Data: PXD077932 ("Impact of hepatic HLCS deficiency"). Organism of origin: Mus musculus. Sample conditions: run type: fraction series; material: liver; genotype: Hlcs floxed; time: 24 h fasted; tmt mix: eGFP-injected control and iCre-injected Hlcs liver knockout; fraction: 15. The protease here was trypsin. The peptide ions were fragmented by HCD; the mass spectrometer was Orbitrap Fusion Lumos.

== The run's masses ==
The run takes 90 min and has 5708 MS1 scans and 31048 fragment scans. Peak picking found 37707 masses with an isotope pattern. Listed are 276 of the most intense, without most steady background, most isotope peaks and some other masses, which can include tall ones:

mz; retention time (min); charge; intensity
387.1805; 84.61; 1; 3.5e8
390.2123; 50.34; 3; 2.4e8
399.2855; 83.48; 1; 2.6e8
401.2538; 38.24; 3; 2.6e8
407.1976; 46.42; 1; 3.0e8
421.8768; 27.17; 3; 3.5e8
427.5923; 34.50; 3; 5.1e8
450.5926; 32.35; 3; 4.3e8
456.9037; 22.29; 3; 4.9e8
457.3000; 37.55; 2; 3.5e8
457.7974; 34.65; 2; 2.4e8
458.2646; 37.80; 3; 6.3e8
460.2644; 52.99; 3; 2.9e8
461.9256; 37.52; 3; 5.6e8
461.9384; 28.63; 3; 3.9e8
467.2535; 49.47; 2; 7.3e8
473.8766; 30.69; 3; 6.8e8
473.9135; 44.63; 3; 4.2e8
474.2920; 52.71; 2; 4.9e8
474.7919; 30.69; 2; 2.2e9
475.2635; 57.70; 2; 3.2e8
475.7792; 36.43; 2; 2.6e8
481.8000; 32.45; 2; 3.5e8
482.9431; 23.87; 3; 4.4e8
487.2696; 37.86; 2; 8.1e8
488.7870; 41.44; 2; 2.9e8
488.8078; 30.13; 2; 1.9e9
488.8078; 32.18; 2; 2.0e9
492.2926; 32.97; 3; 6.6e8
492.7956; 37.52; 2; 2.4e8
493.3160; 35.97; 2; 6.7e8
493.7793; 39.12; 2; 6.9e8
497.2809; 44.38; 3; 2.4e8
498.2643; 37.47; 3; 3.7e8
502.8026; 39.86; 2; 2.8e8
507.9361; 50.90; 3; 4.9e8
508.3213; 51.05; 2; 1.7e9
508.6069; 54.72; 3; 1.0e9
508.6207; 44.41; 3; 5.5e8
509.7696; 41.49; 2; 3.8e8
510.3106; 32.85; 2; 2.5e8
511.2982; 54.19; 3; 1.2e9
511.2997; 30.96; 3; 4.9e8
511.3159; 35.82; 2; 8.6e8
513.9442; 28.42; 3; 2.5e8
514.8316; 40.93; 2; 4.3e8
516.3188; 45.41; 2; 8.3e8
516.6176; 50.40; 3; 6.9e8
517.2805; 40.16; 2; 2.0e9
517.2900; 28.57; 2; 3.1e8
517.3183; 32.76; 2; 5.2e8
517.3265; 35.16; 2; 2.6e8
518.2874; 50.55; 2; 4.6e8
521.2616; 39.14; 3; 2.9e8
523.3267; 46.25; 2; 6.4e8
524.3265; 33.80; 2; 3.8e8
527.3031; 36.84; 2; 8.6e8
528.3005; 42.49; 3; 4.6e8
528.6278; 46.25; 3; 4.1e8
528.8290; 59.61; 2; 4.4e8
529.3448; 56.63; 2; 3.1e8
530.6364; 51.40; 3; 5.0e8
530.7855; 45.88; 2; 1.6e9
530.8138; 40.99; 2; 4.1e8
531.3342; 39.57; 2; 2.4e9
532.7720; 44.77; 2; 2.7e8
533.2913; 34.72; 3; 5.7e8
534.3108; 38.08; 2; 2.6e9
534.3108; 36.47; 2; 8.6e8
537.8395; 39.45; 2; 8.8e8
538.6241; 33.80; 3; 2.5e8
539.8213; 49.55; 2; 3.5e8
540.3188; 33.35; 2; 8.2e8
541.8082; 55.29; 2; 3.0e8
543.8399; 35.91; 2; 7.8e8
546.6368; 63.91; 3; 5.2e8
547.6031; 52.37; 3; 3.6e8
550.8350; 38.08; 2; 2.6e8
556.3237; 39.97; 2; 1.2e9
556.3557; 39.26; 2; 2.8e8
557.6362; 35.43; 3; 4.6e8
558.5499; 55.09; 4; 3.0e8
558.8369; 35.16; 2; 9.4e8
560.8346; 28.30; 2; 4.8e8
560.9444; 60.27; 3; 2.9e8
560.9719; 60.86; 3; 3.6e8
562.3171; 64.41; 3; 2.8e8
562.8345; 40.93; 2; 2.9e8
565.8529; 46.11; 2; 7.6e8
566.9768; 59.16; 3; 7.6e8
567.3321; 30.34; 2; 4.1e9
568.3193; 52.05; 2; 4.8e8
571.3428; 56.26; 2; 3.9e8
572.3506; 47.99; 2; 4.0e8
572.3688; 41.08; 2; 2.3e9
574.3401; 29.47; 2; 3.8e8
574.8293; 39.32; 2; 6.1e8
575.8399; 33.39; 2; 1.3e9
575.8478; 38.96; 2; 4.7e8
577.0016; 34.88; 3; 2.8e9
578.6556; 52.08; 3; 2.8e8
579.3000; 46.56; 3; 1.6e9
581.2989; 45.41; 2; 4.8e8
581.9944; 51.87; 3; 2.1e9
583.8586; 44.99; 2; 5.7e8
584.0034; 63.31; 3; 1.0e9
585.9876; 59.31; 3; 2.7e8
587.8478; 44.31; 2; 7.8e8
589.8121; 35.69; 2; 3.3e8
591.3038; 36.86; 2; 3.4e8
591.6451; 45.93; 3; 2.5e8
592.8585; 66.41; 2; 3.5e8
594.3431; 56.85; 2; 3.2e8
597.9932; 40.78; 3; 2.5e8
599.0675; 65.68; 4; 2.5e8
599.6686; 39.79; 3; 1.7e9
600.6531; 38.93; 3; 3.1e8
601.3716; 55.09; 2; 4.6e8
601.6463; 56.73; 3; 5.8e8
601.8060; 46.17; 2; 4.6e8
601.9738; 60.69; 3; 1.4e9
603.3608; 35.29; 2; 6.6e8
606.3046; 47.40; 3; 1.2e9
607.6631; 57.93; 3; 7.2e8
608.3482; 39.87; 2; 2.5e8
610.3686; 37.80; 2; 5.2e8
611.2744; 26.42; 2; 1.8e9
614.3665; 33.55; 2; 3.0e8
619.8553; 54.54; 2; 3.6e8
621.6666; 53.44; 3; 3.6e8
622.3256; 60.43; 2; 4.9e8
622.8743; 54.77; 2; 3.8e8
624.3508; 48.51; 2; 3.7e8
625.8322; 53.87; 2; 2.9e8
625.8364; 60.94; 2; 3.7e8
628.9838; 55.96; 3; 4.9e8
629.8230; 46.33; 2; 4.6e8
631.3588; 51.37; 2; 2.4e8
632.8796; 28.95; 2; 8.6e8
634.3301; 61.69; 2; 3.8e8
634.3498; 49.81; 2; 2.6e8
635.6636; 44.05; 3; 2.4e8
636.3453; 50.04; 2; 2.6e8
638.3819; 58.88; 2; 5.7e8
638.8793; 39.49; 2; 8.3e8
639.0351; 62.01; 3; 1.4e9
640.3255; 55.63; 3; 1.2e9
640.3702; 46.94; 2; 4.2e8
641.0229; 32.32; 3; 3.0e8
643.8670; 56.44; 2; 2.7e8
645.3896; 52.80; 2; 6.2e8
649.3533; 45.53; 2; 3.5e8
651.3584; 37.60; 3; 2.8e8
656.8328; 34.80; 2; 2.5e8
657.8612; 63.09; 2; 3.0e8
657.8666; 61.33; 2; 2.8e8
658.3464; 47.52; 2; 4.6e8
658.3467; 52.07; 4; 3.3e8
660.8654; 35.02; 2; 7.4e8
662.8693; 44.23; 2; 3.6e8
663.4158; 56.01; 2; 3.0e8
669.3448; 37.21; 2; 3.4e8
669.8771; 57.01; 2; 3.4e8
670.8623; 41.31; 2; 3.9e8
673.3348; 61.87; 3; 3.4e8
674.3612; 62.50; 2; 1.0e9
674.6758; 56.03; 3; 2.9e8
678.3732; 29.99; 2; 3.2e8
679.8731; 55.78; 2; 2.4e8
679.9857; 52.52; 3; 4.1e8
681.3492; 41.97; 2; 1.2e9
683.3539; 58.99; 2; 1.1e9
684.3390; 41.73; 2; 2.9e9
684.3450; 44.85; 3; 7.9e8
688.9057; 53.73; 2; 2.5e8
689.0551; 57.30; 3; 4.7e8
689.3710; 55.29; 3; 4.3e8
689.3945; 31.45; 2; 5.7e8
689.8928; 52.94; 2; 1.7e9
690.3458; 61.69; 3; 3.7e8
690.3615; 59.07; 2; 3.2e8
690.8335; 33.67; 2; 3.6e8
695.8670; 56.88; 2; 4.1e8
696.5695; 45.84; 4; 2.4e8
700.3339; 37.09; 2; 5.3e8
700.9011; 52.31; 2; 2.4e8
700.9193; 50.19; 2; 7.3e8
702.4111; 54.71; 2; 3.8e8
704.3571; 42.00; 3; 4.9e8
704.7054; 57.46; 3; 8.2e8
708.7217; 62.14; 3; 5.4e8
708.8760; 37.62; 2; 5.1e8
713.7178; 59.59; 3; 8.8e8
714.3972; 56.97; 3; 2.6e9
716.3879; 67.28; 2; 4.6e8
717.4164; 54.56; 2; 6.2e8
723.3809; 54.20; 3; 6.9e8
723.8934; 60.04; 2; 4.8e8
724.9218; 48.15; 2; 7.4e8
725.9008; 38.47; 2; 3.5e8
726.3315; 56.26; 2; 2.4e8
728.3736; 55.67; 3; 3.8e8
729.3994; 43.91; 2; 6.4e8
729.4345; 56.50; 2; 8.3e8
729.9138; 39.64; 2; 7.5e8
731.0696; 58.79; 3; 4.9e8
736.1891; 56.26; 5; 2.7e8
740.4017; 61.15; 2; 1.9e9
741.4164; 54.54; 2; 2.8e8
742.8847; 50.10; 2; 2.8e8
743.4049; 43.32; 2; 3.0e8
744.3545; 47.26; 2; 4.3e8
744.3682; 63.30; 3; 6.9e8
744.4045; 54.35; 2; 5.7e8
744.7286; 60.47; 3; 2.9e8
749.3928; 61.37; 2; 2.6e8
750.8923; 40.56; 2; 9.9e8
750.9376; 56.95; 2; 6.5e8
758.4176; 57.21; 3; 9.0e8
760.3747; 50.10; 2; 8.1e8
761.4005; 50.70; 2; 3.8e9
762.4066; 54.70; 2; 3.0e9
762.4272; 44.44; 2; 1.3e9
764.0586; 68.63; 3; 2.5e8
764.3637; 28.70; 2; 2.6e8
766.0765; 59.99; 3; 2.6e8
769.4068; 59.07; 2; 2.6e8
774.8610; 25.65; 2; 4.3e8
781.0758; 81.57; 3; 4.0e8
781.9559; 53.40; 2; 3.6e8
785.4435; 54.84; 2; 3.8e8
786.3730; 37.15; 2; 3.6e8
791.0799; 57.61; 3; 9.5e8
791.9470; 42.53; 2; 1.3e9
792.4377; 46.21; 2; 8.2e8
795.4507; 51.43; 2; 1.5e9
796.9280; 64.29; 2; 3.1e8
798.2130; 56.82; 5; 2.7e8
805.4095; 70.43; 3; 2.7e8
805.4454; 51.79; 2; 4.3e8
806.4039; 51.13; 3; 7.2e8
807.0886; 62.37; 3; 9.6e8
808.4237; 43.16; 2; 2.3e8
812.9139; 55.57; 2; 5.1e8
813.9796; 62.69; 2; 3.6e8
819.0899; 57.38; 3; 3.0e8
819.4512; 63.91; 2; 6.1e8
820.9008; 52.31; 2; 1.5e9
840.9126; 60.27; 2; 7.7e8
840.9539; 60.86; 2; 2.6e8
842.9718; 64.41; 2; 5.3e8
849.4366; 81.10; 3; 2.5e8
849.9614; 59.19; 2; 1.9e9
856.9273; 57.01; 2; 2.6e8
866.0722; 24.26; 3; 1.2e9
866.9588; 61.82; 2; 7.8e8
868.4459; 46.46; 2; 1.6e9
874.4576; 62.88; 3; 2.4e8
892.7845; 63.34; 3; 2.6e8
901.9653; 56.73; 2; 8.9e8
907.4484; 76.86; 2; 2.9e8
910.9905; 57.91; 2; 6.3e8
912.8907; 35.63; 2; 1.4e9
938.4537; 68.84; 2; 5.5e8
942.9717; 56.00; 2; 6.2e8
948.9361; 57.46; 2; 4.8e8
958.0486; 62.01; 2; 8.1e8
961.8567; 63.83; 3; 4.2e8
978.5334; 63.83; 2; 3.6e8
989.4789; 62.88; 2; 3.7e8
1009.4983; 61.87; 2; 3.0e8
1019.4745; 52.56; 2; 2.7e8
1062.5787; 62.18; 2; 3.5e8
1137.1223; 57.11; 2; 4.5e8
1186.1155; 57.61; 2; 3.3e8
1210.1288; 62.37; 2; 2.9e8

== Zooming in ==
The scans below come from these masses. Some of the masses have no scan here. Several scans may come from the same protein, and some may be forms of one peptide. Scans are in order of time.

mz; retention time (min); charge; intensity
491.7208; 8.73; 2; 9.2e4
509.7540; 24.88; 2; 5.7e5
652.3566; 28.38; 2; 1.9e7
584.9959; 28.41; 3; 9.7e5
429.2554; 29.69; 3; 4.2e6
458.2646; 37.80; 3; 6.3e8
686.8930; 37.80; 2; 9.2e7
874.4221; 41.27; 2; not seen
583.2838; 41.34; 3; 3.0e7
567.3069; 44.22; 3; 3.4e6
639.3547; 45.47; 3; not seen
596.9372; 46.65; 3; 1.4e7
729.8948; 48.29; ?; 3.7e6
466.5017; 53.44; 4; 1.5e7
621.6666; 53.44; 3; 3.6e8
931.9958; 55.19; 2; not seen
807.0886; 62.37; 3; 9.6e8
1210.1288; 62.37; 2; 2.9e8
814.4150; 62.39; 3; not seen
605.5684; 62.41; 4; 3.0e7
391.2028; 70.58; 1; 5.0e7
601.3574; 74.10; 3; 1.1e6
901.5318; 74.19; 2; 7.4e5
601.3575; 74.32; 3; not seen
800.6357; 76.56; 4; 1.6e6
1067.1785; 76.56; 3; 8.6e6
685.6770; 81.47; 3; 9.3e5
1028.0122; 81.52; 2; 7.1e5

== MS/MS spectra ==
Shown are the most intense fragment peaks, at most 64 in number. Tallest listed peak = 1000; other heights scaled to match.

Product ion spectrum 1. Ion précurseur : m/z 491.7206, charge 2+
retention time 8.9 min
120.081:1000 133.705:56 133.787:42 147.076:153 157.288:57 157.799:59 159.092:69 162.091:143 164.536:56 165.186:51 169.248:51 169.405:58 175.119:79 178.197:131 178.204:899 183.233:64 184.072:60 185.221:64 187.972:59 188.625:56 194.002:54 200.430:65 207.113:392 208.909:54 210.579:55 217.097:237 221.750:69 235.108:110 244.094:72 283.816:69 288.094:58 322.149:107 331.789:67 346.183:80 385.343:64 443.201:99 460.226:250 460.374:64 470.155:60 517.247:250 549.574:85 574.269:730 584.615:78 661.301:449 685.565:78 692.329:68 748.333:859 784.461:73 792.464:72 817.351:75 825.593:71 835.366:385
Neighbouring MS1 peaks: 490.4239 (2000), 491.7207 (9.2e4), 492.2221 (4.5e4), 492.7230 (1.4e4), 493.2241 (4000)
Assignments: none made
Interpretation: unassigned

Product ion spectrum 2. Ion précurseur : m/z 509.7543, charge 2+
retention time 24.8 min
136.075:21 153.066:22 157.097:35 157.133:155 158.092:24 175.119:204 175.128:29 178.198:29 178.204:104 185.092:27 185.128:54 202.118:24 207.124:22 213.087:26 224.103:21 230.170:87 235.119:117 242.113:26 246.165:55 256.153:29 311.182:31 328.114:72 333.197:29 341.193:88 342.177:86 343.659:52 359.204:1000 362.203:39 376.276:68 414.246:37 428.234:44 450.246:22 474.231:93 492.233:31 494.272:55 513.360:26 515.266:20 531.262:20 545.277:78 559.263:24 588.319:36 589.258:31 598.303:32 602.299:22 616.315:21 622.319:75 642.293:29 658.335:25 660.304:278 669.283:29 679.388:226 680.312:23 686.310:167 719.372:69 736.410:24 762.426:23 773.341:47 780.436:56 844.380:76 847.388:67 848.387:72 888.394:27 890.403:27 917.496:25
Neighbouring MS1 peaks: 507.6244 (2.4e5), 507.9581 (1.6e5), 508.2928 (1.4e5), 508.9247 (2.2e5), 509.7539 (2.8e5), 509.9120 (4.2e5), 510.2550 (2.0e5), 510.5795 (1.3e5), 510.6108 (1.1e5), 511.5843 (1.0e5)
Assignments: none made
Interpretation: unknown

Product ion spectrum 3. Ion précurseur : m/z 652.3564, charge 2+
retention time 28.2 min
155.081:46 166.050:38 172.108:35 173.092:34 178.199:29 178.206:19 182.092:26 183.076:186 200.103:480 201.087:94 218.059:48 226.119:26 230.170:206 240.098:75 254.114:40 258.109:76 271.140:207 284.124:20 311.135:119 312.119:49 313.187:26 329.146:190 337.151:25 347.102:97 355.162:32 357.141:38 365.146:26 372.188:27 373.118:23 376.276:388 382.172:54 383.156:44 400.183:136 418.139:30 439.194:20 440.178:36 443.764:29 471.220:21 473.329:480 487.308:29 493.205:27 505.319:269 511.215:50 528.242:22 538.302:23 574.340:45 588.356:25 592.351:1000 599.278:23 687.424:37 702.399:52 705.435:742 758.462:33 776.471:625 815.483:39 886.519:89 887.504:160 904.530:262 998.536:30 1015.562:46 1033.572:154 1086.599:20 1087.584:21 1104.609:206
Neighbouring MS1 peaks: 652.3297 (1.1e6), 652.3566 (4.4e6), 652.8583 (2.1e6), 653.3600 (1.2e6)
Assignments:
376.28 → y1 +K[+229.1629]
505.32 → y2 +E
592.35 → y3 +S
705.44 → y4 +L
776.47 → y5 +A
904.53 → y6 +Q
1033.57 → y7 +E
1104.61 → y8 +A
200.10 → b2 +AQ
271.14 → b3 +A
400.18 → b4 +E
528.24 → b5 +Q
599.28 → b6 +A
487.31 → y2-H2O
574.34 → y3-H2O
687.42 → y4-H2O
758.46 → y5-H2O
886.52 → y6-H2O
887.50 → y6-NH3
443.76 → y6-H2O²⁺
1015.56 → y7-H2O
1086.60 → y8-H2O
1087.58 → y8-NH3
182.09 → b2-H2O
183.08 → b2-NH3
254.11 → b3-NH3
382.17 → b4-H2O
383.16 → b4-NH3
511.22 → b5-NH3
172.11 → a2
372.19 → a4
173.09 → internal AE-CO
201.09 → internal AE
240.10 → internal EQ-H2O
258.11 → internal EQ
311.14 → internal QAE-H2O
313.19 → internal QAL
329.15 → internal QAE
230.17 → tag ion
Interpretation: AQAEQALSEK[+229.1629] (confidence 0.99)
Source protein: Melanoma inhibitory activity protein 2 (Mia2, Q91ZV0)

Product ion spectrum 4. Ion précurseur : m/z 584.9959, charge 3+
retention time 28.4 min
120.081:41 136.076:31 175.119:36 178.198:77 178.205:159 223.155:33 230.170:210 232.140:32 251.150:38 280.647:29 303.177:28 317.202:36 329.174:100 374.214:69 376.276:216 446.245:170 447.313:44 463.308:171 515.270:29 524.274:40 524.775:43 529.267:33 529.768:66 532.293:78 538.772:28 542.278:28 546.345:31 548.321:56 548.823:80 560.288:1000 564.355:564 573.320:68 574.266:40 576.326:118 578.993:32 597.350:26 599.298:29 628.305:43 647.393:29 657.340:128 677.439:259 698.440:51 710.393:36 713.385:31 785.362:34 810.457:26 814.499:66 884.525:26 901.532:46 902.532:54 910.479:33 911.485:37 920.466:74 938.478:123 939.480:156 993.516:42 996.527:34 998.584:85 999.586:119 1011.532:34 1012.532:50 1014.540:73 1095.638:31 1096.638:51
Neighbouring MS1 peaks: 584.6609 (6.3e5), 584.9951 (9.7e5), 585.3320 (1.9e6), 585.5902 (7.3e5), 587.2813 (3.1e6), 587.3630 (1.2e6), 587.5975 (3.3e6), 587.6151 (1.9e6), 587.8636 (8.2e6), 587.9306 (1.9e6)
Assignments:
376.28 → y1 +K[+229.1629]
463.31 → y2 +S
564.36 → y3 +T
677.44 → y4 +L
814.50 → y5 +H
901.53 → y6 +S
998.58 → y7 +P
1095.64 → y8 +P
548.32 → y8²⁺
317.20 → b1 +[+229.1629]-S
446.25 → b2 +E
560.29 → b3 +N
657.34 → b4 +P
938.48 → b7 +PPS
223.16 → y2-H2O²⁺
546.35 → y3-H2O
542.28 → b3-H2O
920.47 → b7-H2O
529.27 → b8-H2O²⁺
532.29 → a3
910.48 → a7
251.15 → internal HL
230.17 → tag ion
529.77 → b8-H2O²⁺+i
548.82 → y8²⁺+i
902.53 → y6+i
911.49 → a7+i
939.48 → b7+i
999.59 → y7+i
1096.64 → y8+i
Interpretation: [+229.1629]-SENPPPSHLTSK[+229.1629] at M+1 (confidence 0.99)
Source protein: G protein-regulated inducer of neurite outgrowth 3 (Gprin3, Q8BWS5)

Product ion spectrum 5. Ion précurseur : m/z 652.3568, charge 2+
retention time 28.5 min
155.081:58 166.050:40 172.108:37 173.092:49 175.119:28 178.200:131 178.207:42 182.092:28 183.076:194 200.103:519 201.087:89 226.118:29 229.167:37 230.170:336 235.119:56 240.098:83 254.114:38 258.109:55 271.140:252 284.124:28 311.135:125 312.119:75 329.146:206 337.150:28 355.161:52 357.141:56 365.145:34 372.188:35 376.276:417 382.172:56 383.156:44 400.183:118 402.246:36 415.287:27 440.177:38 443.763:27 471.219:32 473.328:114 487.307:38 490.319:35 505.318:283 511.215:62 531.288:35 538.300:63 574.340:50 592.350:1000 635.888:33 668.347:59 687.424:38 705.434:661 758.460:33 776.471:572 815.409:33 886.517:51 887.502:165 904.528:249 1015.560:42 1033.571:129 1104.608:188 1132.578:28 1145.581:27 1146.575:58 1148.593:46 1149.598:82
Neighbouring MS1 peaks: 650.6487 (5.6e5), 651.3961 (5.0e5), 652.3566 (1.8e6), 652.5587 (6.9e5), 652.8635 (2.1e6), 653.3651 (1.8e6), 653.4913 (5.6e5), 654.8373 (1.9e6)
The same precursor as scan 3 and at about the same time. Shared peaks include that scan's y1, y2, y3, y4, y5, y6, y7 and y8.
Assignments:
376.28 → y1 +K[+229.1629]
505.32 → y2 +E
592.35 → y3 +S
705.43 → y4 +L
776.47 → y5 +A
904.53 → y6 +Q
1033.57 → y7 +E
1104.61 → y8 +A
200.10 → b2 +AQ
271.14 → b3 +A
400.18 → b4 +E
487.31 → y2-H2O
574.34 → y3-H2O
687.42 → y4-H2O
758.46 → y5-H2O
886.52 → y6-H2O
887.50 → y6-NH3
443.76 → y6-H2O²⁺
1015.56 → y7-H2O
182.09 → b2-H2O
183.08 → b2-NH3
254.11 → b3-NH3
382.17 → b4-H2O
383.16 → b4-NH3
511.22 → b5-NH3
172.11 → a2
372.19 → a4
173.09 → internal AE-CO
201.09 → internal AE
240.10 → internal EQ-H2O
258.11 → internal EQ
311.14 → internal QAE-H2O
329.15 → internal QAE
230.17 → tag ion
Interpretation: AQAEQALSEK[+229.1629] (confidence 0.99)
Source protein: Melanoma inhibitory activity protein 2 (Mia2, Q91ZV0)

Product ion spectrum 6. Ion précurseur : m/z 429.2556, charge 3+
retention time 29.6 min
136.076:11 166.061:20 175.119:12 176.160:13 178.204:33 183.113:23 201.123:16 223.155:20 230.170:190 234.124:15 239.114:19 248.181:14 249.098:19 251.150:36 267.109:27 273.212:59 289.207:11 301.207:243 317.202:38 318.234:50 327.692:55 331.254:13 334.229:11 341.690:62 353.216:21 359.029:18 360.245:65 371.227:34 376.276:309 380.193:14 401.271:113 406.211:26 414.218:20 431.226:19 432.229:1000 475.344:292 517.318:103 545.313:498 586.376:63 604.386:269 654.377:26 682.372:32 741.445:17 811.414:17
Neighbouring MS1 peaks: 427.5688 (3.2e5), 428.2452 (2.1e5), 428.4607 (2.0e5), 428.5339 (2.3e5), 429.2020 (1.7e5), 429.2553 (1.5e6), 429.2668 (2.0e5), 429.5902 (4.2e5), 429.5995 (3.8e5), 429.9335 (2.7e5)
Assignments:
376.28 → y1 +K[+229.1629]
475.34 → y2 +V
604.39 → y3 +E
741.45 → y4 +H
371.23 → y4²⁺
317.20 → b1 +[+229.1629]-S
432.23 → b2 +D
545.31 → b3 +L
682.37 → b4 +H
341.69 → b4²⁺
811.41 → b5 +E
406.21 → b5²⁺
586.38 → y3-H2O
414.22 → b2-H2O
289.21 → a1
517.32 → a3
654.38 → a4
223.16 → internal LH-CO
239.11 → internal HE-CO
249.10 → internal HE-H2O
251.15 → internal LH
267.11 → internal HE
380.19 → internal LHE
230.17 → tag ion
Interpretation: [+229.1629]-SDLHEVK[+229.1629] (confidence 0.99)
Source protein: Mitochondrial Rho GTPase 1 (Rhot1, Q8BG51)

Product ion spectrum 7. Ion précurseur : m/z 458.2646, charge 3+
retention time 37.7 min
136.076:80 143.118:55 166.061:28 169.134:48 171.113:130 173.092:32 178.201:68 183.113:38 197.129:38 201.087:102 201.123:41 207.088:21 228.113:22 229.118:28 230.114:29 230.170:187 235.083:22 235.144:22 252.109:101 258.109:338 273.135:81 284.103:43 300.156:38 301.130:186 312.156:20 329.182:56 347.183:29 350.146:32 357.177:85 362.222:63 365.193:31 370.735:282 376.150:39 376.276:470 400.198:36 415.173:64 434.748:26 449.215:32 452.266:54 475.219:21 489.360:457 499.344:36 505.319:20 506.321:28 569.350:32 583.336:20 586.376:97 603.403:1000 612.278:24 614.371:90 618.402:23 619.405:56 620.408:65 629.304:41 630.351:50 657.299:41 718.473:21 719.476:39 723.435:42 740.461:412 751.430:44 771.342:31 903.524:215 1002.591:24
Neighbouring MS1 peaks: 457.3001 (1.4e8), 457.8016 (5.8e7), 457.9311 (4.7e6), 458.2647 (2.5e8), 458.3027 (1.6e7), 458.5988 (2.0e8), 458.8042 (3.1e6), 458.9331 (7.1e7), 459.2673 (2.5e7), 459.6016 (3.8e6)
Assignments:
376.28 → y1 +K[+229.1629]
489.36 → y2 +L
603.40 → y3 +N
740.46 → y4 +H
370.74 → y4²⁺
903.52 → y5 +Y
452.27 → y5²⁺
1002.59 → y6 +V
630.35 → y9²⁺ +GAE
171.11 → b2 +IG
586.38 → y3-NH3
723.44 → y4-NH3
362.22 → y4-NH3²⁺
143.12 → a2
173.09 → internal AE-CO
201.09 → internal AE
201.12 → internal EV-CO
229.12 → internal EV
252.11 → internal HN
258.11 → internal GAE
273.14 → internal YH-CO
300.16 → internal AEV
301.13 → internal YH
357.18 → internal GAEV
365.19 → internal HNL
400.20 → internal VYH
415.17 → internal YHN
136.08 → imm Y
230.17 → tag ion
Interpretation: IGAEVYHNLK[+229.1629] (confidence 0.99)
Source protein: Alpha-enolase (Eno1, P17182)

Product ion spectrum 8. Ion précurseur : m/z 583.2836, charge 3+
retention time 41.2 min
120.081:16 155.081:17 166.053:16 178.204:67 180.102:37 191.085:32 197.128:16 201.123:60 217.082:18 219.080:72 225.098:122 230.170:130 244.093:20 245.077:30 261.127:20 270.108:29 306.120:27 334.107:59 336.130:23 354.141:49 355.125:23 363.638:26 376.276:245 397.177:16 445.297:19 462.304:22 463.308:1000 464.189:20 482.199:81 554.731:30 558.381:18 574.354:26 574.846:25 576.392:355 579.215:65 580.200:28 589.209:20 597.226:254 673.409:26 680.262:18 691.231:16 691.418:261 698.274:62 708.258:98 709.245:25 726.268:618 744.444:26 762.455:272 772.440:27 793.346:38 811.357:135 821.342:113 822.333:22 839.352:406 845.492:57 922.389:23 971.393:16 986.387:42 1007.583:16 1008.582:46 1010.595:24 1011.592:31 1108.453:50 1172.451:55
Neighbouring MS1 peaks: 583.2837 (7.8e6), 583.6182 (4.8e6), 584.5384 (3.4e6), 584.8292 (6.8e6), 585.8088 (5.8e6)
Assignments:
376.28 → y1 +K[+229.1629]
463.31 → y2 +S
576.39 → y3 +I
691.42 → y4 +D
762.46 → y5 +A
225.10 → b2 +HS
354.14 → b3 +E
482.20 → b4 +Q
597.23 → b5 +D
726.27 → b6 +E
363.64 → b6²⁺
839.35 → b7 +L
986.39 → b8 +M[+15.9949]
1172.45 → b10 +AD
445.30 → y2-H2O
558.38 → y3-H2O
673.41 → y4-H2O
744.44 → y5-H2O
845.49 → y6-CH4SO
336.13 → b3-H2O
464.19 → b4-H2O
579.22 → b5-H2O
580.20 → b5-NH3
708.26 → b6-H2O
709.25 → b6-NH3
355.13 → b6-NH3²⁺
821.34 → b7-H2O
822.33 → b7-NH3
922.39 → b8-CH4SO
1108.45 → b10-CH4SO
698.27 → a6
811.36 → a7
191.09 → internal M[+15.9949]A-CO
201.12 → internal IS
217.08 → internal SE
219.08 → internal M[+15.9949]A
244.09 → internal QD
245.08 → internal DE
261.13 → internal LM[+15.9949]
334.11 → internal M[+15.9949]AD
230.17 → tag ion
Interpretation: HSEQDELM[+15.9949]ADISK[+229.1629] (confidence 0.99)
Source protein: Melanoma inhibitory activity protein 2 (Mia2, Q91ZV0)

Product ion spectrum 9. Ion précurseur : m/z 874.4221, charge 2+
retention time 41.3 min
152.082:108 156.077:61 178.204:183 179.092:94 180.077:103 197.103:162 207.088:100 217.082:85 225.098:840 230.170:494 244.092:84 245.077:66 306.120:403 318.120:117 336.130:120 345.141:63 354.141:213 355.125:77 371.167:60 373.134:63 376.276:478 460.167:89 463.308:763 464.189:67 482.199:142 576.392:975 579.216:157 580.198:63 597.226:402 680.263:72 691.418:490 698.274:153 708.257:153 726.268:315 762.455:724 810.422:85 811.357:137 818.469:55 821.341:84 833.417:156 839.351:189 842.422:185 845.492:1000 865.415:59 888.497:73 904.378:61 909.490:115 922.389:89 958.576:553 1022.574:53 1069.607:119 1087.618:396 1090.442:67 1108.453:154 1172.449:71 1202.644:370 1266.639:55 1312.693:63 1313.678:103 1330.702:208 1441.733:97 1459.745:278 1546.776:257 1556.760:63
The same neutral mass as scan 8, at another charge and at about the same time. Recurring here: that scan's b6, b7, b10, y1, y2, y3, y4 and y5.
Assignments:
376.28 → y1 +K[+229.1629]
463.31 → y2 +S
576.39 → y3 +I
691.42 → y4 +D
762.46 → y5 +A
909.49 → y6 +M[+15.9949]
1022.57 → y7 +L
1266.64 → y9 +DE
225.10 → b2 +HS
354.14 → b3 +E
482.20 → b4 +Q
597.23 → b5 +D
726.27 → b6 +E
839.35 → b7 +L
1172.45 → b10 +M[+15.9949]AD
845.49 → y6-CH4SO
958.58 → y7-CH4SO
1087.62 → y8-CH4SO
1202.64 → y9-CH4SO
1330.70 → y10-CH4SO
1459.75 → y11-CH4SO
1546.78 → y12-CH4SO
207.09 → b2-H2O
336.13 → b3-H2O
464.19 → b4-H2O
579.22 → b5-H2O
580.20 → b5-NH3
708.26 → b6-H2O
355.13 → b6-NH3²⁺
821.34 → b7-H2O
922.39 → b8-CH4SO
1108.45 → b10-CH4SO
197.10 → a2
698.27 → a6
811.36 → a7
842.42 → p-CH4SO²⁺
865.42 → p-H2O²⁺
217.08 → internal SE
244.09 → internal QD
245.08 → internal DE
345.14 → internal SEQ
373.13 → internal EQD
460.17 → internal SEQD
230.17 → tag ion
Interpretation: HSEQDELM[+15.9949]ADISK[+229.1629] (confidence 0.99)
Source protein: Melanoma inhibitory activity protein 2 (Mia2, Q91ZV0)

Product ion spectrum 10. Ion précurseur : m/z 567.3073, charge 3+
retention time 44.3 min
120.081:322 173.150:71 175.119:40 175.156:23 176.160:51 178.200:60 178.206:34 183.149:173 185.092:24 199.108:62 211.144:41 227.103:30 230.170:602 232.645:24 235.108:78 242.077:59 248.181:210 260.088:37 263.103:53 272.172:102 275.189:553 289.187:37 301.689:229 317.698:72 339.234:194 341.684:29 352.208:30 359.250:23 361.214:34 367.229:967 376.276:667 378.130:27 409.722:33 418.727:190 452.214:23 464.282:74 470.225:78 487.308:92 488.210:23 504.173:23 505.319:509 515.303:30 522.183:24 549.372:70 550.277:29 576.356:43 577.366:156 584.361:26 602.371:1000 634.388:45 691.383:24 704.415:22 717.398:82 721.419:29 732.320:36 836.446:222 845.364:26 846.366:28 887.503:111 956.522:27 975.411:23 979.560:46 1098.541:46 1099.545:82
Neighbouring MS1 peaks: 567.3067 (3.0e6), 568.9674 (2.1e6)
Assignments:
376.28 → y1 +K[+229.1629]
505.32 → y2 +E
602.37 → y3 +P
301.69 → y3²⁺
717.40 → y4 +D
367.23 → b1 +[+229.1629]-H
464.28 → b2 +P
232.65 → b2²⁺
577.37 → b3 +I
289.19 → b3²⁺
634.39 → b4 +G
317.70 → b4²⁺
721.42 → b5 +S
361.21 → b5²⁺
836.45 → b6 +D
418.73 → b6²⁺
1098.54 → b8 +FD
359.25 → y1-NH3
487.31 → y2-H2O
584.36 → y3-H2O
352.21 → b5-H2O²⁺
409.72 → b6-H2O²⁺
339.23 → a1
549.37 → a3
183.15 → internal PI-CO
199.11 → internal PE-CO
211.14 → internal PI
227.10 → internal PE
235.11 → internal DF-CO
242.08 → internal GSD-H2O
260.09 → internal GSD
263.10 → internal DF
378.13 → internal DFD
470.23 → internal PIGSD
120.08 → imm F
230.17 → tag ion
Interpretation: [+229.1629]-HPIGSDFDPEK[+229.1629] (confidence 0.99)
Source protein: Melanoma inhibitory activity protein 2 (Mia2, Q91ZV0)

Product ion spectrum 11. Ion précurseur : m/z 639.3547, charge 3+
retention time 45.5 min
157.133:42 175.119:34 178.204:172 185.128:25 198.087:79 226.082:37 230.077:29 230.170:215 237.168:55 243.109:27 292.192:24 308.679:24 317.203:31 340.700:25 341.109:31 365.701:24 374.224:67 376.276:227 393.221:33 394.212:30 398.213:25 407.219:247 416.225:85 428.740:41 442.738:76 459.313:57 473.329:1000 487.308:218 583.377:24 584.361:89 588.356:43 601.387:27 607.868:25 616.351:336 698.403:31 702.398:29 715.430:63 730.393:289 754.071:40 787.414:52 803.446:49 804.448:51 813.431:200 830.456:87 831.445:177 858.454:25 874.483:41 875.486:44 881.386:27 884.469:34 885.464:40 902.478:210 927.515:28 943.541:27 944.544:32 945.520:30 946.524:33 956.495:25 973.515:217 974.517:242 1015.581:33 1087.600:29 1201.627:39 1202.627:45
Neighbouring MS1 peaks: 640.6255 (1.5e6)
Assignments:
376.28 → y1 +K[+229.1629]
473.33 → y2 +P
237.17 → y2²⁺
601.39 → y3 +Q
715.43 → y4 +N
830.46 → y5 +D
943.54 → y6 +L
317.20 → b1 +[+229.1629]-S
374.22 → b2 +G
487.31 → b3 +L
616.35 → b4 +E
730.39 → b5 +N
831.45 → b6 +T
902.48 → b7 +A
973.52 → b8 +A
1201.63 → b10 +LD
583.38 → y3-H2O
584.36 → y3-NH3
698.40 → y4-NH3
407.22 → y5-NH3²⁺
813.43 → b6-H2O
884.47 → b7-H2O
956.50 → b8-NH3
459.31 → a3
588.36 → a4
702.40 → a5
803.45 → a6
874.48 → a7
945.52 → a8
157.13 → internal AL-CO
185.13 → internal AL
230.08 → internal DN
243.11 → internal NQ
230.17 → tag ion
804.45 → a6+i
875.49 → a7+i
944.54 → y6+i
946.52 → a8+i
974.52 → b8+i
1202.63 → b10+i
Interpretation: [+229.1629]-SGLENTAALDNQPK[+229.1629] (confidence 0.99)
Source protein: Melanoma inhibitory activity protein 2 (Mia2, Q91ZV0)

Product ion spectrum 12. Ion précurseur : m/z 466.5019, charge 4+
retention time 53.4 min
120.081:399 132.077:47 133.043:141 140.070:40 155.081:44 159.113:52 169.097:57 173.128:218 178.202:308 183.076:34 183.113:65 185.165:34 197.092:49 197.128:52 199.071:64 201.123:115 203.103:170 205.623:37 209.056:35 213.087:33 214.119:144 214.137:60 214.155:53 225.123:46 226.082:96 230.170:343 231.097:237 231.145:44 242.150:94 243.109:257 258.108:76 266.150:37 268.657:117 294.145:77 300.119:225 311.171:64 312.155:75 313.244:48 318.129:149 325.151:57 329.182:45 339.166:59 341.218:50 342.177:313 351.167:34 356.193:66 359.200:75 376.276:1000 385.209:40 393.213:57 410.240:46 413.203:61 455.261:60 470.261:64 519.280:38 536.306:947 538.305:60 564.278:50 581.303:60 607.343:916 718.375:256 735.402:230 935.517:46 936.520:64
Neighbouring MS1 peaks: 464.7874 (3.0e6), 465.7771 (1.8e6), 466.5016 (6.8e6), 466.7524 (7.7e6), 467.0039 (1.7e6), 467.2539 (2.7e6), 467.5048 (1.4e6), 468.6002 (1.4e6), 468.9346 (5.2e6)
Assignments:
376.28 → y1 +K[+229.1629]
536.31 → y2 +C[+57.0215]
268.66 → y2²⁺
607.34 → y3 +A
735.40 → y4 +Q
935.52 → y6 +SL
214.12 → b2 +VN
342.18 → b3 +Q
455.26 → b4 +I
519.28 → y2-NH3
718.38 → y4-NH3
197.09 → b2-NH3
325.15 → b3-NH3
581.30 → b6-H2O
173.13 → internal VT-CO
183.11 → internal VT-H2O
201.12 → internal VT
203.10 → internal TE-CO
213.09 → internal TE-H2O
214.16 → internal QI-CO
231.10 → internal TE
242.15 → internal QI
243.11 → internal NQ
300.12 → internal TES-H2O
311.17 → internal SLQ-H2O
318.13 → internal TES
329.18 → internal SLQ
356.19 → internal NQI
133.04 → imm C(cam)
230.17 → tag ion
Interpretation: VNQIGSVTESLQAC[+57.0215]K[+229.1629] (confidence 0.70); alternatively VNQIGSVTESIQAC[+57.0215]K[+229.1629] (confidence 0.30)
Leucine and isoleucine cannot be told apart here.
Source protein: Alpha-enolase (Eno1, P17182) (or a close relative)

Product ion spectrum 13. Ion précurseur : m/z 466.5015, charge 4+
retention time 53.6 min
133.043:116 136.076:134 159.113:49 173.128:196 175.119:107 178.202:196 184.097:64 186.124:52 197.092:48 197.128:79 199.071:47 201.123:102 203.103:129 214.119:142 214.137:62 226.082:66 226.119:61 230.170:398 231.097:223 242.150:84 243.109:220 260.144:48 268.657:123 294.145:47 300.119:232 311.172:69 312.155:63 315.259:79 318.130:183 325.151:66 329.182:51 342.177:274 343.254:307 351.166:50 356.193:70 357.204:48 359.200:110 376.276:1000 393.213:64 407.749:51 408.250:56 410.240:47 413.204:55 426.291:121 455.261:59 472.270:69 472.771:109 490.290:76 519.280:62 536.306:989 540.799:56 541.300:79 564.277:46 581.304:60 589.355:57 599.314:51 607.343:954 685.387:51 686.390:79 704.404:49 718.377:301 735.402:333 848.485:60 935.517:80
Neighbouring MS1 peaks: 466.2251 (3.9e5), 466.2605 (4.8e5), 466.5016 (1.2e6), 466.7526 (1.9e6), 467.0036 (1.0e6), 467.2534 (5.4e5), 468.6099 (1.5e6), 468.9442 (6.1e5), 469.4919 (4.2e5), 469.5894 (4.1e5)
Assignments:
376.28 → y1 +K[+229.1629]
536.31 → y2 +C[+57.0215]
268.66 → y2²⁺
607.34 → y3 +A
735.40 → y4 +Q
848.49 → y5 +L
935.52 → y6 +S
214.12 → b2 +VN
342.18 → b3 +Q
455.26 → b4 +I
599.31 → b6 +GS
519.28 → y2-NH3
260.14 → y2-NH3²⁺
718.38 → y4-NH3
197.09 → b2-NH3
325.15 → b3-NH3
581.30 → b6-H2O
186.12 → a2
173.13 → internal VT-CO
201.12 → internal VT
203.10 → internal TE-CO
231.10 → internal TE
242.15 → internal QI
243.11 → internal NQ
300.12 → internal TES-H2O
311.17 → internal SLQ-H2O
318.13 → internal TES
329.18 → internal SLQ
356.19 → internal NQI
133.04 → imm C(cam)
230.17 → tag ion
Interpretation: VNQIGSVTESLQAC[+57.0215]K[+229.1629] (confidence 0.70); alternatively VNQIGSVTESIQAC[+57.0215]K[+229.1629] (confidence 0.30)
Leucine and isoleucine cannot be told apart here.
Source protein: Alpha-enolase (Eno1, P17182) (or a close relative)

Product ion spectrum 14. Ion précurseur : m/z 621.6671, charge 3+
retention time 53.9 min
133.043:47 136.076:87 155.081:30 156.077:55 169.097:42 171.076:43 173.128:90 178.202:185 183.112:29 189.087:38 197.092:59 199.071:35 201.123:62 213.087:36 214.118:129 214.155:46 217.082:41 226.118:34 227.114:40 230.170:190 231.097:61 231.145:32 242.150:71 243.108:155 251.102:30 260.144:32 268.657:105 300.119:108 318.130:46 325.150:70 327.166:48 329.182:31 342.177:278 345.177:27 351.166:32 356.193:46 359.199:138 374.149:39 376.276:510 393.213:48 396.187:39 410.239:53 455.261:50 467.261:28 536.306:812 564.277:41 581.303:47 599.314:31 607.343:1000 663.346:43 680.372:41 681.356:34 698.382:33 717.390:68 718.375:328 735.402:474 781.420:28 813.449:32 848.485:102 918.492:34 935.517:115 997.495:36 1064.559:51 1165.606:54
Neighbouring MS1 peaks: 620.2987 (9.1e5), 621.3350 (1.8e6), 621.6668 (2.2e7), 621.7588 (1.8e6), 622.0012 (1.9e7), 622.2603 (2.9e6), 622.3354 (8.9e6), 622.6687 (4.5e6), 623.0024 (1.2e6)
Assignments:
376.28 → y1 +K[+229.1629]
536.31 → y2 +C[+57.0215]
268.66 → y2²⁺
607.34 → y3 +A
735.40 → y4 +Q
848.49 → y5 +L
935.52 → y6 +S
1064.56 → y7 +E
1165.61 → y8 +T
214.12 → b2 +VN
342.18 → b3 +Q
455.26 → b4 +I
599.31 → b6 +GS
698.38 → b7 +V
260.14 → y2-NH3²⁺
717.39 → y4-H2O
718.38 → y4-NH3
918.49 → y6-NH3
197.09 → b2-NH3
325.15 → b3-NH3
581.30 → b6-H2O
680.37 → b7-H2O
681.36 → b7-NH3
781.42 → b8-H2O
997.50 → b10-H2O
173.13 → internal VT-CO
183.11 → internal VT-H2O
189.09 → internal ES-CO
199.07 → internal ES-H2O
201.12 → internal VT
213.09 → internal TE-H2O
214.16 → internal QI-CO
217.08 → internal ES
231.10 → internal TE
242.15 → internal QI
243.11 → internal NQ
300.12 → internal TES-H2O
318.13 → internal TES
329.18 → internal SLQ
345.18 → internal GSVT
356.19 → internal NQI
133.04 → imm C(cam)
230.17 → tag ion
Interpretation: VNQIGSVTESLQAC[+57.0215]K[+229.1629] (confidence 0.70); alternatively VNQIGSVTESIQAC[+57.0215]K[+229.1629] (confidence 0.30)
Leucine and isoleucine cannot be told apart here.
Source protein: Alpha-enolase (Eno1, P17182) (or a close relative)

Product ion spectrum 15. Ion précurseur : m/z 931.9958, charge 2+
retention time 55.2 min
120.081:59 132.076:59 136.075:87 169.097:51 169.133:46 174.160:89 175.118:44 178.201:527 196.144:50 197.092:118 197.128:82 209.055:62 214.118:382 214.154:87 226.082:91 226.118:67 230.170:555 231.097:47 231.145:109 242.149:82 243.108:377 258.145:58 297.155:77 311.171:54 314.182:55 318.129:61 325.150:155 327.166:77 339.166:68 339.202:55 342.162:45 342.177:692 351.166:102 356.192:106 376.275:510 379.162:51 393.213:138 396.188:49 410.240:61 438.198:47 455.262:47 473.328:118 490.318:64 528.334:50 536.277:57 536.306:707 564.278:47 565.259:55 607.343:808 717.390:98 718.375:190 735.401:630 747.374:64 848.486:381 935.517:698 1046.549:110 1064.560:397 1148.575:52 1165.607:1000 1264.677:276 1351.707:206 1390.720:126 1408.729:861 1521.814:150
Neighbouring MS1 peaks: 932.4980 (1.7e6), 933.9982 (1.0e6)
Assignments:
376.28 → y1 +K[+229.1629]
536.31 → y2 +C[+57.0215]
607.34 → y3 +A
735.40 → y4 +Q
848.49 → y5 +L
935.52 → y6 +S
1064.56 → y7 +E
1165.61 → y8 +T
1264.68 → y9 +V
1351.71 → y10 +S
1408.73 → y11 +G
1521.81 → y12 +I
214.12 → b2 +VN
342.18 → b3 +Q
455.26 → b4 +I
717.39 → y4-H2O
718.38 → y4-NH3
1046.55 → y7-H2O
1148.58 → y8-NH3
1390.72 → y11-H2O
197.09 → b2-NH3
325.15 → b3-NH3
314.18 → a3
214.15 → internal QI-CO
231.10 → internal TE
242.15 → internal QI
243.11 → internal NQ
258.15 → internal IGS
318.13 → internal TES
356.19 → internal NQI
230.17 → tag ion
Interpretation: VNQIGSVTESLQAC[+57.0215]K[+229.1629] (confidence 0.70); alternatively VNQIGSVTESIQAC[+57.0215]K[+229.1629] (confidence 0.30)
Leucine and isoleucine cannot be told apart here.
Source protein: Alpha-enolase (Eno1, P17182) (or a close relative)

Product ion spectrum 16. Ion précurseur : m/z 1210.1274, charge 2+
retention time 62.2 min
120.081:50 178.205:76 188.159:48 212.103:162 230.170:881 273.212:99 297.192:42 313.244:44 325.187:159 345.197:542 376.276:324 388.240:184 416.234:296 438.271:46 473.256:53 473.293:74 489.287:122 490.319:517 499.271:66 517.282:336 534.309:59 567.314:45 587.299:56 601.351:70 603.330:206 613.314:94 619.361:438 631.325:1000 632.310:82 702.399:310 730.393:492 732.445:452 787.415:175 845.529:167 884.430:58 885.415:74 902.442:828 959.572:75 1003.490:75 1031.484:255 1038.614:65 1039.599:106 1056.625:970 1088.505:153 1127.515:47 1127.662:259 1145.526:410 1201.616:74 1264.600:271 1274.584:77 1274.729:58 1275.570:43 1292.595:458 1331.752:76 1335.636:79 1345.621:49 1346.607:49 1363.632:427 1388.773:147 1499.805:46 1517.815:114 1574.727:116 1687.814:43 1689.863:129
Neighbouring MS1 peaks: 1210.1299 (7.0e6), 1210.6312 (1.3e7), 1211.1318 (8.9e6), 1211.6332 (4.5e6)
Assignments:
376.28 → y1 +K[+229.1629]
490.32 → y2 +N
619.36 → y3 +E
732.45 → y4 +L
845.53 → y5 +I
959.57 → y6 +N
1056.63 → y7 +P
1127.66 → y8 +A
1274.73 → y9 +F
1331.75 → y10 +G
1388.77 → y11 +G
1517.82 → y12 +E
1689.86 → y14 +GD
345.20 → b1 +[+229.1629]-D
416.23 → b2 +A
517.28 → b3 +T
631.33 → b4 +N
730.39 → b5 +V
787.42 → b6 +G
902.44 → b7 +D
1031.48 → b8 +E
1088.51 → b9 +G
1145.53 → b10 +G
1292.60 → b11 +F
1363.63 → b12 +A
1574.73 → b14 +PN
1687.81 → b15 +I
473.29 → y2-NH3
601.35 → y3-H2O
1038.61 → y7-H2O
1039.60 → y7-NH3
1499.81 → y12-H2O
499.27 → b3-H2O
613.31 → b4-H2O
884.43 → b7-H2O
885.42 → b7-NH3
1127.52 → b10-H2O
1274.58 → b11-H2O
1275.57 → b11-NH3
1345.62 → b12-H2O
1346.61 → b12-NH3
388.24 → a2
489.29 → a3
603.33 → a4
702.40 → a5
1003.49 → a8
1264.60 → a11
1335.64 → a12
1201.62 → p-NH3²⁺
212.10 → internal PN
325.19 → internal PNI
438.27 → internal PNIL
567.31 → internal PNILE
120.08 → imm F
230.17 → tag ion
Interpretation: [+229.1629]-DATNVGDEGGFAPNILENK[+229.1629] (confidence 0.99)
Source protein: Alpha-enolase (Eno1, P17182)

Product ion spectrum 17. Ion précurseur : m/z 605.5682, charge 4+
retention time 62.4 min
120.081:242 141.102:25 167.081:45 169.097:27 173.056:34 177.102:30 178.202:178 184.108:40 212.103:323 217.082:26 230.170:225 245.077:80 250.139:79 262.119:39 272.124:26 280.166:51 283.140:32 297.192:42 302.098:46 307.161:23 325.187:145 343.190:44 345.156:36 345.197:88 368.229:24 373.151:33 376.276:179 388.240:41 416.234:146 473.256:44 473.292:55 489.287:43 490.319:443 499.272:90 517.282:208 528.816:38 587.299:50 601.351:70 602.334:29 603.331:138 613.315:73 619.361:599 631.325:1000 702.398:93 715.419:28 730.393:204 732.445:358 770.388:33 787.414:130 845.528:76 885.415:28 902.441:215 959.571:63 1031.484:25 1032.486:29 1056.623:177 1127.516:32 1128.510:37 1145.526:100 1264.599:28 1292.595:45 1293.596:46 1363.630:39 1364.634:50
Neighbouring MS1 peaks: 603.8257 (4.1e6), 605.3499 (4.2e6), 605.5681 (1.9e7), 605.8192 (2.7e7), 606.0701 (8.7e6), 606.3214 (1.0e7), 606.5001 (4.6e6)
Same neutral mass as scan 16, in a different charge state and at about the same time. Recurring here: that scan's b12, y1, y2, y3, y4, y5, y6 and y7.
Assignments:
376.28 → y1 +K[+229.1629]
490.32 → y2 +N
619.36 → y3 +E
732.45 → y4 +L
845.53 → y5 +I
959.57 → y6 +N
1056.62 → y7 +P
528.82 → y7²⁺
345.20 → b1 +[+229.1629]-D
416.23 → b2 +A
517.28 → b3 +T
631.33 → b4 +N
730.39 → b5 +V
787.41 → b6 +G
902.44 → b7 +D
1031.48 → b8 +E
1145.53 → b10 +GG
1292.60 → b11 +F
1363.63 → b12 +A
473.29 → y2-NH3
601.35 → y3-H2O
602.33 → y3-NH3
715.42 → y4-NH3
499.27 → b3-H2O
613.32 → b4-H2O
770.39 → b6-NH3
885.42 → b7-NH3
1127.52 → b10-H2O
1128.51 → b10-NH3
388.24 → a2
489.29 → a3
603.33 → a4
702.40 → a5
1264.60 → a11
141.10 → internal AP-CO
169.10 → internal AP
173.06 → internal GD
184.11 → internal PN-CO
212.10 → internal PN
217.08 → internal DE-CO
245.08 → internal DE
262.12 → internal GGF
272.12 → internal VGD
283.14 → internal APN
302.10 → internal GDE
325.19 → internal PNI
120.08 → imm F
230.17 → tag ion
1032.49 → b8+i
1293.60 → b11+i
1364.63 → b12+i
Interpretation: [+229.1629]-DATNVGDEGGFAPNILENK[+229.1629] (confidence 0.99)
Source protein: Alpha-enolase (Eno1, P17182)

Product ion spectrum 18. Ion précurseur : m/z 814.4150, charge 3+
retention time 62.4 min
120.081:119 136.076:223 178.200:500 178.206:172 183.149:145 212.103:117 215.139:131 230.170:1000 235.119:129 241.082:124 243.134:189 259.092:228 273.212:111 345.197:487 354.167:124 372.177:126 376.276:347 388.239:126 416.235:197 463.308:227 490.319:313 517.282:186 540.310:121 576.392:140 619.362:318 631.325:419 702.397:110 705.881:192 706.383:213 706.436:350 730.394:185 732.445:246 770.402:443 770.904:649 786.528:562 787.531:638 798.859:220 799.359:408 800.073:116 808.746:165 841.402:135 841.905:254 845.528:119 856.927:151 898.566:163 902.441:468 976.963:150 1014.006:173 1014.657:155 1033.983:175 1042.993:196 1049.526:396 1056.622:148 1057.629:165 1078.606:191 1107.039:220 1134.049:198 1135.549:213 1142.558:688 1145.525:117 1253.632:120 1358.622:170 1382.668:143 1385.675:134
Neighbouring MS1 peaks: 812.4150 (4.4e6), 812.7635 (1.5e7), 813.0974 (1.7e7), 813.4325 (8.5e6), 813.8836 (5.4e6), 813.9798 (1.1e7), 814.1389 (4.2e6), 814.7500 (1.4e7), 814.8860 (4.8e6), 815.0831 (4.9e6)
Assignments: none made
Interpretation: no peptide assigned

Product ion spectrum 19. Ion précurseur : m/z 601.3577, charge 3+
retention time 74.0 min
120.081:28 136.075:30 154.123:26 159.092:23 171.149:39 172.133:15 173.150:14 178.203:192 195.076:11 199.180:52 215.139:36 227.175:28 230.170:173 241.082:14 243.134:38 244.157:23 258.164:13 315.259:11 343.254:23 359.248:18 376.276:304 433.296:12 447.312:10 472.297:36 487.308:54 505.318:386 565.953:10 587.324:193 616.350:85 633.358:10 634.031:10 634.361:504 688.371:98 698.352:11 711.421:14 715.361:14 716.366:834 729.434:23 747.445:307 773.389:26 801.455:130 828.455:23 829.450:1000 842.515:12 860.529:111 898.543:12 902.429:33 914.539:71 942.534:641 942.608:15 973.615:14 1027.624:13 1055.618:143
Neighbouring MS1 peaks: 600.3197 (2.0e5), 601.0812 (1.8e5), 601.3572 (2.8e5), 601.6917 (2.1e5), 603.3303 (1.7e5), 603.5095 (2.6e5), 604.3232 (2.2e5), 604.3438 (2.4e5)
Assignments:
376.28 → y1 +K[+229.1629]
505.32 → y2 +E
634.36 → y3 +E
747.45 → y4 +L
860.53 → y5 +L
973.62 → y6 +L
487.31 → y6²⁺
343.25 → b1 +[+229.1629]-L
472.30 → b2 +E
587.32 → b3 +D
716.37 → b4 +E
829.45 → b5 +I
942.53 → b6 +L
1055.62 → b7 +L
359.25 → y1-NH3
244.16 → y2-H2O²⁺
616.35 → y3-H2O
729.43 → y4-H2O
842.52 → y5-H2O
698.35 → b4-H2O
315.26 → a1
688.37 → a4
801.46 → a5
914.54 → a6
1027.62 → a7
199.18 → internal IL-CO
215.14 → internal EI-CO
227.18 → internal IL
243.13 → internal EI
230.17 → tag ion
Interpretation: [+229.1629]-LEDEILLLEEK[+229.1629] (confidence 0.99)
Source protein: Melanoma inhibitory activity protein 2 (Mia2, Q91ZV0)

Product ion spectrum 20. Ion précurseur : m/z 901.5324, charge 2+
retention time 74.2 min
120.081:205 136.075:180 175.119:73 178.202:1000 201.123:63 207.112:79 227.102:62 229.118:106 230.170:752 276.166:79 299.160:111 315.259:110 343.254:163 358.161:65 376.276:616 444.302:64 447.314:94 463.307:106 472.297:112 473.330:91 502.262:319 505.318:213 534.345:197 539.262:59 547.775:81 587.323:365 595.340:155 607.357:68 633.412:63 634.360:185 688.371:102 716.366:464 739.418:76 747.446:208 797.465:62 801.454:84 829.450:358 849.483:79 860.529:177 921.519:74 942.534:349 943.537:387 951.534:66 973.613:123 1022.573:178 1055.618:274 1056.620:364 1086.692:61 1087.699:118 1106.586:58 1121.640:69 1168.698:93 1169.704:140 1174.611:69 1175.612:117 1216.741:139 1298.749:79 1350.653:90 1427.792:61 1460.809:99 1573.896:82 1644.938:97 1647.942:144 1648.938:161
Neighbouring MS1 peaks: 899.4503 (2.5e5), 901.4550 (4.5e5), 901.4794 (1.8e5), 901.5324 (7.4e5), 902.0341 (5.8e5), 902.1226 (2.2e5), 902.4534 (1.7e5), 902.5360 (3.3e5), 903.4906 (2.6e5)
The same neutral mass as scan 19, in a different charge state and at about the same time. Recurring here: that scan's b6, b7, y1, y2, y3, y4, y5 and y6.
Assignments:
376.28 → y1 +K[+229.1629]
505.32 → y2 +E
634.36 → y3 +E
747.45 → y4 +L
860.53 → y5 +L
973.61 → y6 +L
1086.69 → y7 +I
343.25 → b1 +[+229.1629]-L
472.30 → b2 +E
587.32 → b3 +D
716.37 → b4 +E
829.45 → b5 +I
942.53 → b6 +L
1055.62 → b7 +L
1168.70 → b8 +L
315.26 → a1
444.30 → a2
688.37 → a4
801.45 → a5
358.16 → internal DEI
230.17 → tag ion
943.54 → b6+i
Interpretation: [+229.1629]-LEDEILLLEEK[+229.1629] (confidence 0.99)
Source protein: Melanoma inhibitory activity protein 2 (Mia2, Q91ZV0)

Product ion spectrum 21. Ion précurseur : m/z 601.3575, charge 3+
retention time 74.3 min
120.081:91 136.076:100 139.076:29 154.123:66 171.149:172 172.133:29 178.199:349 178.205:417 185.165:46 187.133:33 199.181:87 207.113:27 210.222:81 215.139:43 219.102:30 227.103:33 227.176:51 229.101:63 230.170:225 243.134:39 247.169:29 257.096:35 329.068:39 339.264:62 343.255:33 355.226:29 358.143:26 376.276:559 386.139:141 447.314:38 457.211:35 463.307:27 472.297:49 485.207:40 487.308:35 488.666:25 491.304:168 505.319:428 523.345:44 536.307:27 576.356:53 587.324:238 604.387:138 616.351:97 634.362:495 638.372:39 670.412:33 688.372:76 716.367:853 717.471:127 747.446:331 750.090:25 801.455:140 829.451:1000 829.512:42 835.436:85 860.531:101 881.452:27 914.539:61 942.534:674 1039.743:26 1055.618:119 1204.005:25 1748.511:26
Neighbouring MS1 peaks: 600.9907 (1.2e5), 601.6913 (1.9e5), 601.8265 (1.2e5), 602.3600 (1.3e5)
Same neutral mass as scan 20, in a different charge state and at about the same time. Recurring here: that scan's b5, b6, b7, y1, y2, y3, y4 and y5.
Assignments:
376.28 → y1 +K[+229.1629]
505.32 → y2 +E
634.36 → y3 +E
747.45 → y4 +L
860.53 → y5 +L
487.31 → y6²⁺ +L
343.26 → b1 +[+229.1629]-L
472.30 → b2 +E
587.32 → b3 +D
716.37 → b4 +E
829.45 → b5 +I
942.53 → b6 +L
1055.62 → b7 +L
616.35 → y3-H2O
688.37 → a4
801.46 → a5
914.54 → a6
199.18 → internal IL-CO
215.14 → internal EI-CO
227.18 → internal IL
243.13 → internal EI
230.17 → tag ion
Interpretation: [+229.1629]-LEDEILLLEEK[+229.1629] (confidence 0.99)
Source protein: Melanoma inhibitory activity protein 2 (Mia2, Q91ZV0)

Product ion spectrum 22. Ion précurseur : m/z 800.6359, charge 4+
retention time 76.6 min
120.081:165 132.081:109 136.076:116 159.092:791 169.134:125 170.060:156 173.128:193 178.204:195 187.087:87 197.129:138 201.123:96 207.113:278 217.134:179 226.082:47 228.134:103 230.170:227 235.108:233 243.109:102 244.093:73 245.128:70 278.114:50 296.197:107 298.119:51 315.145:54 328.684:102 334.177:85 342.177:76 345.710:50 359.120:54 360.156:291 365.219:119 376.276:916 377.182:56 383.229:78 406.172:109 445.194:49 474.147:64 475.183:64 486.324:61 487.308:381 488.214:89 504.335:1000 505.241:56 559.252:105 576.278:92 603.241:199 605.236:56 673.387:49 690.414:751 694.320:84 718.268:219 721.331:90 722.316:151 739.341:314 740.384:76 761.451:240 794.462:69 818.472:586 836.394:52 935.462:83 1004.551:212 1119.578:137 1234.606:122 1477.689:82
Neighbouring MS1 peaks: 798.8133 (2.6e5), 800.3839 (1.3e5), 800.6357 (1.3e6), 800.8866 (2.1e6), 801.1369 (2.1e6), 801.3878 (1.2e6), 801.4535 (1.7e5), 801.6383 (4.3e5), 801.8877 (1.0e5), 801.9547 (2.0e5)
Assignments:
376.28 → y1 +K[+229.1629]
504.34 → y2 +Q
690.41 → y3 +W
345.71 → y3²⁺
761.45 → y4 +A
818.47 → y5 +G
1004.55 → y6 +W
1119.58 → y7 +D
1234.61 → y8 +D
1477.69 → y10 +DQ
235.11 → b2 +SF
334.18 → b3 +V
576.28 → b5 +QN
739.34 → b6 +Y
836.39 → b7 +P
935.46 → b8 +V
486.32 → y2-H2O
487.31 → y2-NH3
673.39 → y3-NH3
559.25 → b5-NH3
721.33 → b6-H2O
722.32 → b6-NH3
207.11 → a2
169.13 → internal PV-CO
173.13 → internal SI-CO
197.13 → internal PV
201.12 → internal SI
217.13 → internal PF-CO
228.13 → internal VQ
243.11 → internal QN
244.09 → internal DQ
245.13 → internal PF
278.11 → internal NY
296.20 → internal PVV
315.15 → internal WQ
342.18 → internal VQN
359.12 → internal DQD
360.16 → internal DPF
383.23 → internal PVVS
406.17 → internal QNY
445.19 → internal SIED
474.15 → internal DQDD
475.18 → internal DPFD
488.21 → internal PFDQ
505.24 → internal VQNY
603.24 → internal PFDQD
718.27 → internal PFDQDD
120.08 → imm F
136.08 → imm Y
159.09 → imm W
230.17 → tag ion
Interpretation: SFVQNYPVVSIEDPFDQDDWGAWQK[+229.1629] (confidence 0.99)
Source protein: Alpha-enolase (Eno1, P17182)

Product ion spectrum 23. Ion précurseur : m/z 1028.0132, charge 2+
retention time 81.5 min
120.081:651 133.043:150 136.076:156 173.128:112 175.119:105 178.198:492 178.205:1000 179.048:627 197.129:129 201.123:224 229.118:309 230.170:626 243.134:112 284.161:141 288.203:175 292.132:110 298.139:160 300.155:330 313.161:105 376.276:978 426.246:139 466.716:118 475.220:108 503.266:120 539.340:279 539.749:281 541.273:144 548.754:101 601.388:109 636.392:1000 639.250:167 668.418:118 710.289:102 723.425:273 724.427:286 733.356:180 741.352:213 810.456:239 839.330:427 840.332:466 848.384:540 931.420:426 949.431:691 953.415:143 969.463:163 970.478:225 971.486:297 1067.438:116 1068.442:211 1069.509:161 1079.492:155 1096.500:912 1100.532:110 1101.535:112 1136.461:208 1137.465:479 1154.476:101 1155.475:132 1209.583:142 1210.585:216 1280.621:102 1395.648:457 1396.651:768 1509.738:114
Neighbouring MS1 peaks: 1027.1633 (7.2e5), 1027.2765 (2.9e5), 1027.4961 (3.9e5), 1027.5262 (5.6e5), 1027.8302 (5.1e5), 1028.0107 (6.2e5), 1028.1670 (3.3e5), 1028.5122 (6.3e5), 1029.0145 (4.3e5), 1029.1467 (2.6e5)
Assignments:
179.05 → y1 +C[+57.0215]
292.13 → y2 +L
503.27 → b3 +[+229.1629]-SGE
733.36 → b5 +TE
848.38 → b6 +D
949.43 → b7 +T
1096.50 → b8 +F
1209.58 → b9 +I
1280.62 → b10 +A
1395.65 → b11 +D
931.42 → b7-H2O
300.16 → internal IAD
120.08 → imm F
133.04 → imm C(cam)
230.17 → tag ion
1396.65 → b11+i
Interpretation: [+229.1629]-SGETEDTFIADLVVGLC[+57.0215] (confidence 0.99)
Source protein: Alpha-enolase (Eno1, P17182) (or a close relative)

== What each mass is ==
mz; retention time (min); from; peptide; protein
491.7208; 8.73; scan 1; unknown; -
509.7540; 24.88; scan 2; unknown; -
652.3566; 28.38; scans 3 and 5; AQAEQALSEK[+229.1629]; Mia2
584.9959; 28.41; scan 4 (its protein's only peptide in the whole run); [+229.1629]-SENPPPSHLTSK[+229.1629] at M+1; Gprin3 (rests on one peptide)
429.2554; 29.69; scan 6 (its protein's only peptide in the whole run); [+229.1629]-SDLHEVK[+229.1629]; Rhot1 (rests on one peptide)
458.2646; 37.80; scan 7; IGAEVYHNLK[+229.1629]; Eno1
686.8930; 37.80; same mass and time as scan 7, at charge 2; IGAEVYHNLK[+229.1629]; Eno1
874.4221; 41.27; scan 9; HSEQDELM[+15.9949]ADISK[+229.1629]; Mia2
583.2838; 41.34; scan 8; HSEQDELM[+15.9949]ADISK[+229.1629]; Mia2
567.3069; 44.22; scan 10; [+229.1629]-HPIGSDFDPEK[+229.1629]; Mia2
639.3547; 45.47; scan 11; [+229.1629]-SGLENTAALDNQPK[+229.1629]; Mia2
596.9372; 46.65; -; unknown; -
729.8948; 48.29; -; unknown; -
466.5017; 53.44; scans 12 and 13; VNQIGSVTESLQAC[+57.0215]K[+229.1629] (I or L uncertain); Eno1 (or a close relative)
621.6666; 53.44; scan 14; VNQIGSVTESLQAC[+57.0215]K[+229.1629] (I or L uncertain); Eno1 (or a close relative)
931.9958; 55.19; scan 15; VNQIGSVTESLQAC[+57.0215]K[+229.1629] (I or L uncertain); Eno1 (or a close relative)
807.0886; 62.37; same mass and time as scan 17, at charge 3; [+229.1629]-DATNVGDEGGFAPNILENK[+229.1629]; Eno1
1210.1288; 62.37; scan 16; [+229.1629]-DATNVGDEGGFAPNILENK[+229.1629]; Eno1
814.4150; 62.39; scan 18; unknown; -
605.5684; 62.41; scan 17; [+229.1629]-DATNVGDEGGFAPNILENK[+229.1629]; Eno1
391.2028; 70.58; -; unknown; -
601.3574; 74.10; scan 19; [+229.1629]-LEDEILLLEEK[+229.1629]; Mia2
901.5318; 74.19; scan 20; [+229.1629]-LEDEILLLEEK[+229.1629]; Mia2
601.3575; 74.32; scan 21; [+229.1629]-LEDEILLLEEK[+229.1629]; Mia2
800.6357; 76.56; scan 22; SFVQNYPVVSIEDPFDQDDWGAWQK[+229.1629]; Eno1
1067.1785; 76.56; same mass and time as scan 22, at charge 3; SFVQNYPVVSIEDPFDQDDWGAWQK[+229.1629]; Eno1
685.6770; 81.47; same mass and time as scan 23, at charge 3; [+229.1629]-SGETEDTFIADLVVGLC[+57.0215]; Eno1 (or a close relative)
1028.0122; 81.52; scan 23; [+229.1629]-SGETEDTFIADLVVGLC[+57.0215]; Eno1 (or a close relative)

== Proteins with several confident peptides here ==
- Scans 3, 5, 8, 9, 10, 11, 19, 20 and 21: 5 peptides of Melanoma inhibitory activity protein 2 (Mia2, Q91ZV0). These scans cover residues 410-420, 738-748, 756-768, 848-857 and 892-905 of its 1396 residues.
- Scans 7, 12, 13, 14, 15, 16, 17, 22 and 23: 5 peptides of Alpha-enolase (Eno1, P17182). These scans cover residues 184-193, 203-221, 282-306, 344-358 and 373-389 of its 434 residues. 2 of the peptides could also come from a close relative.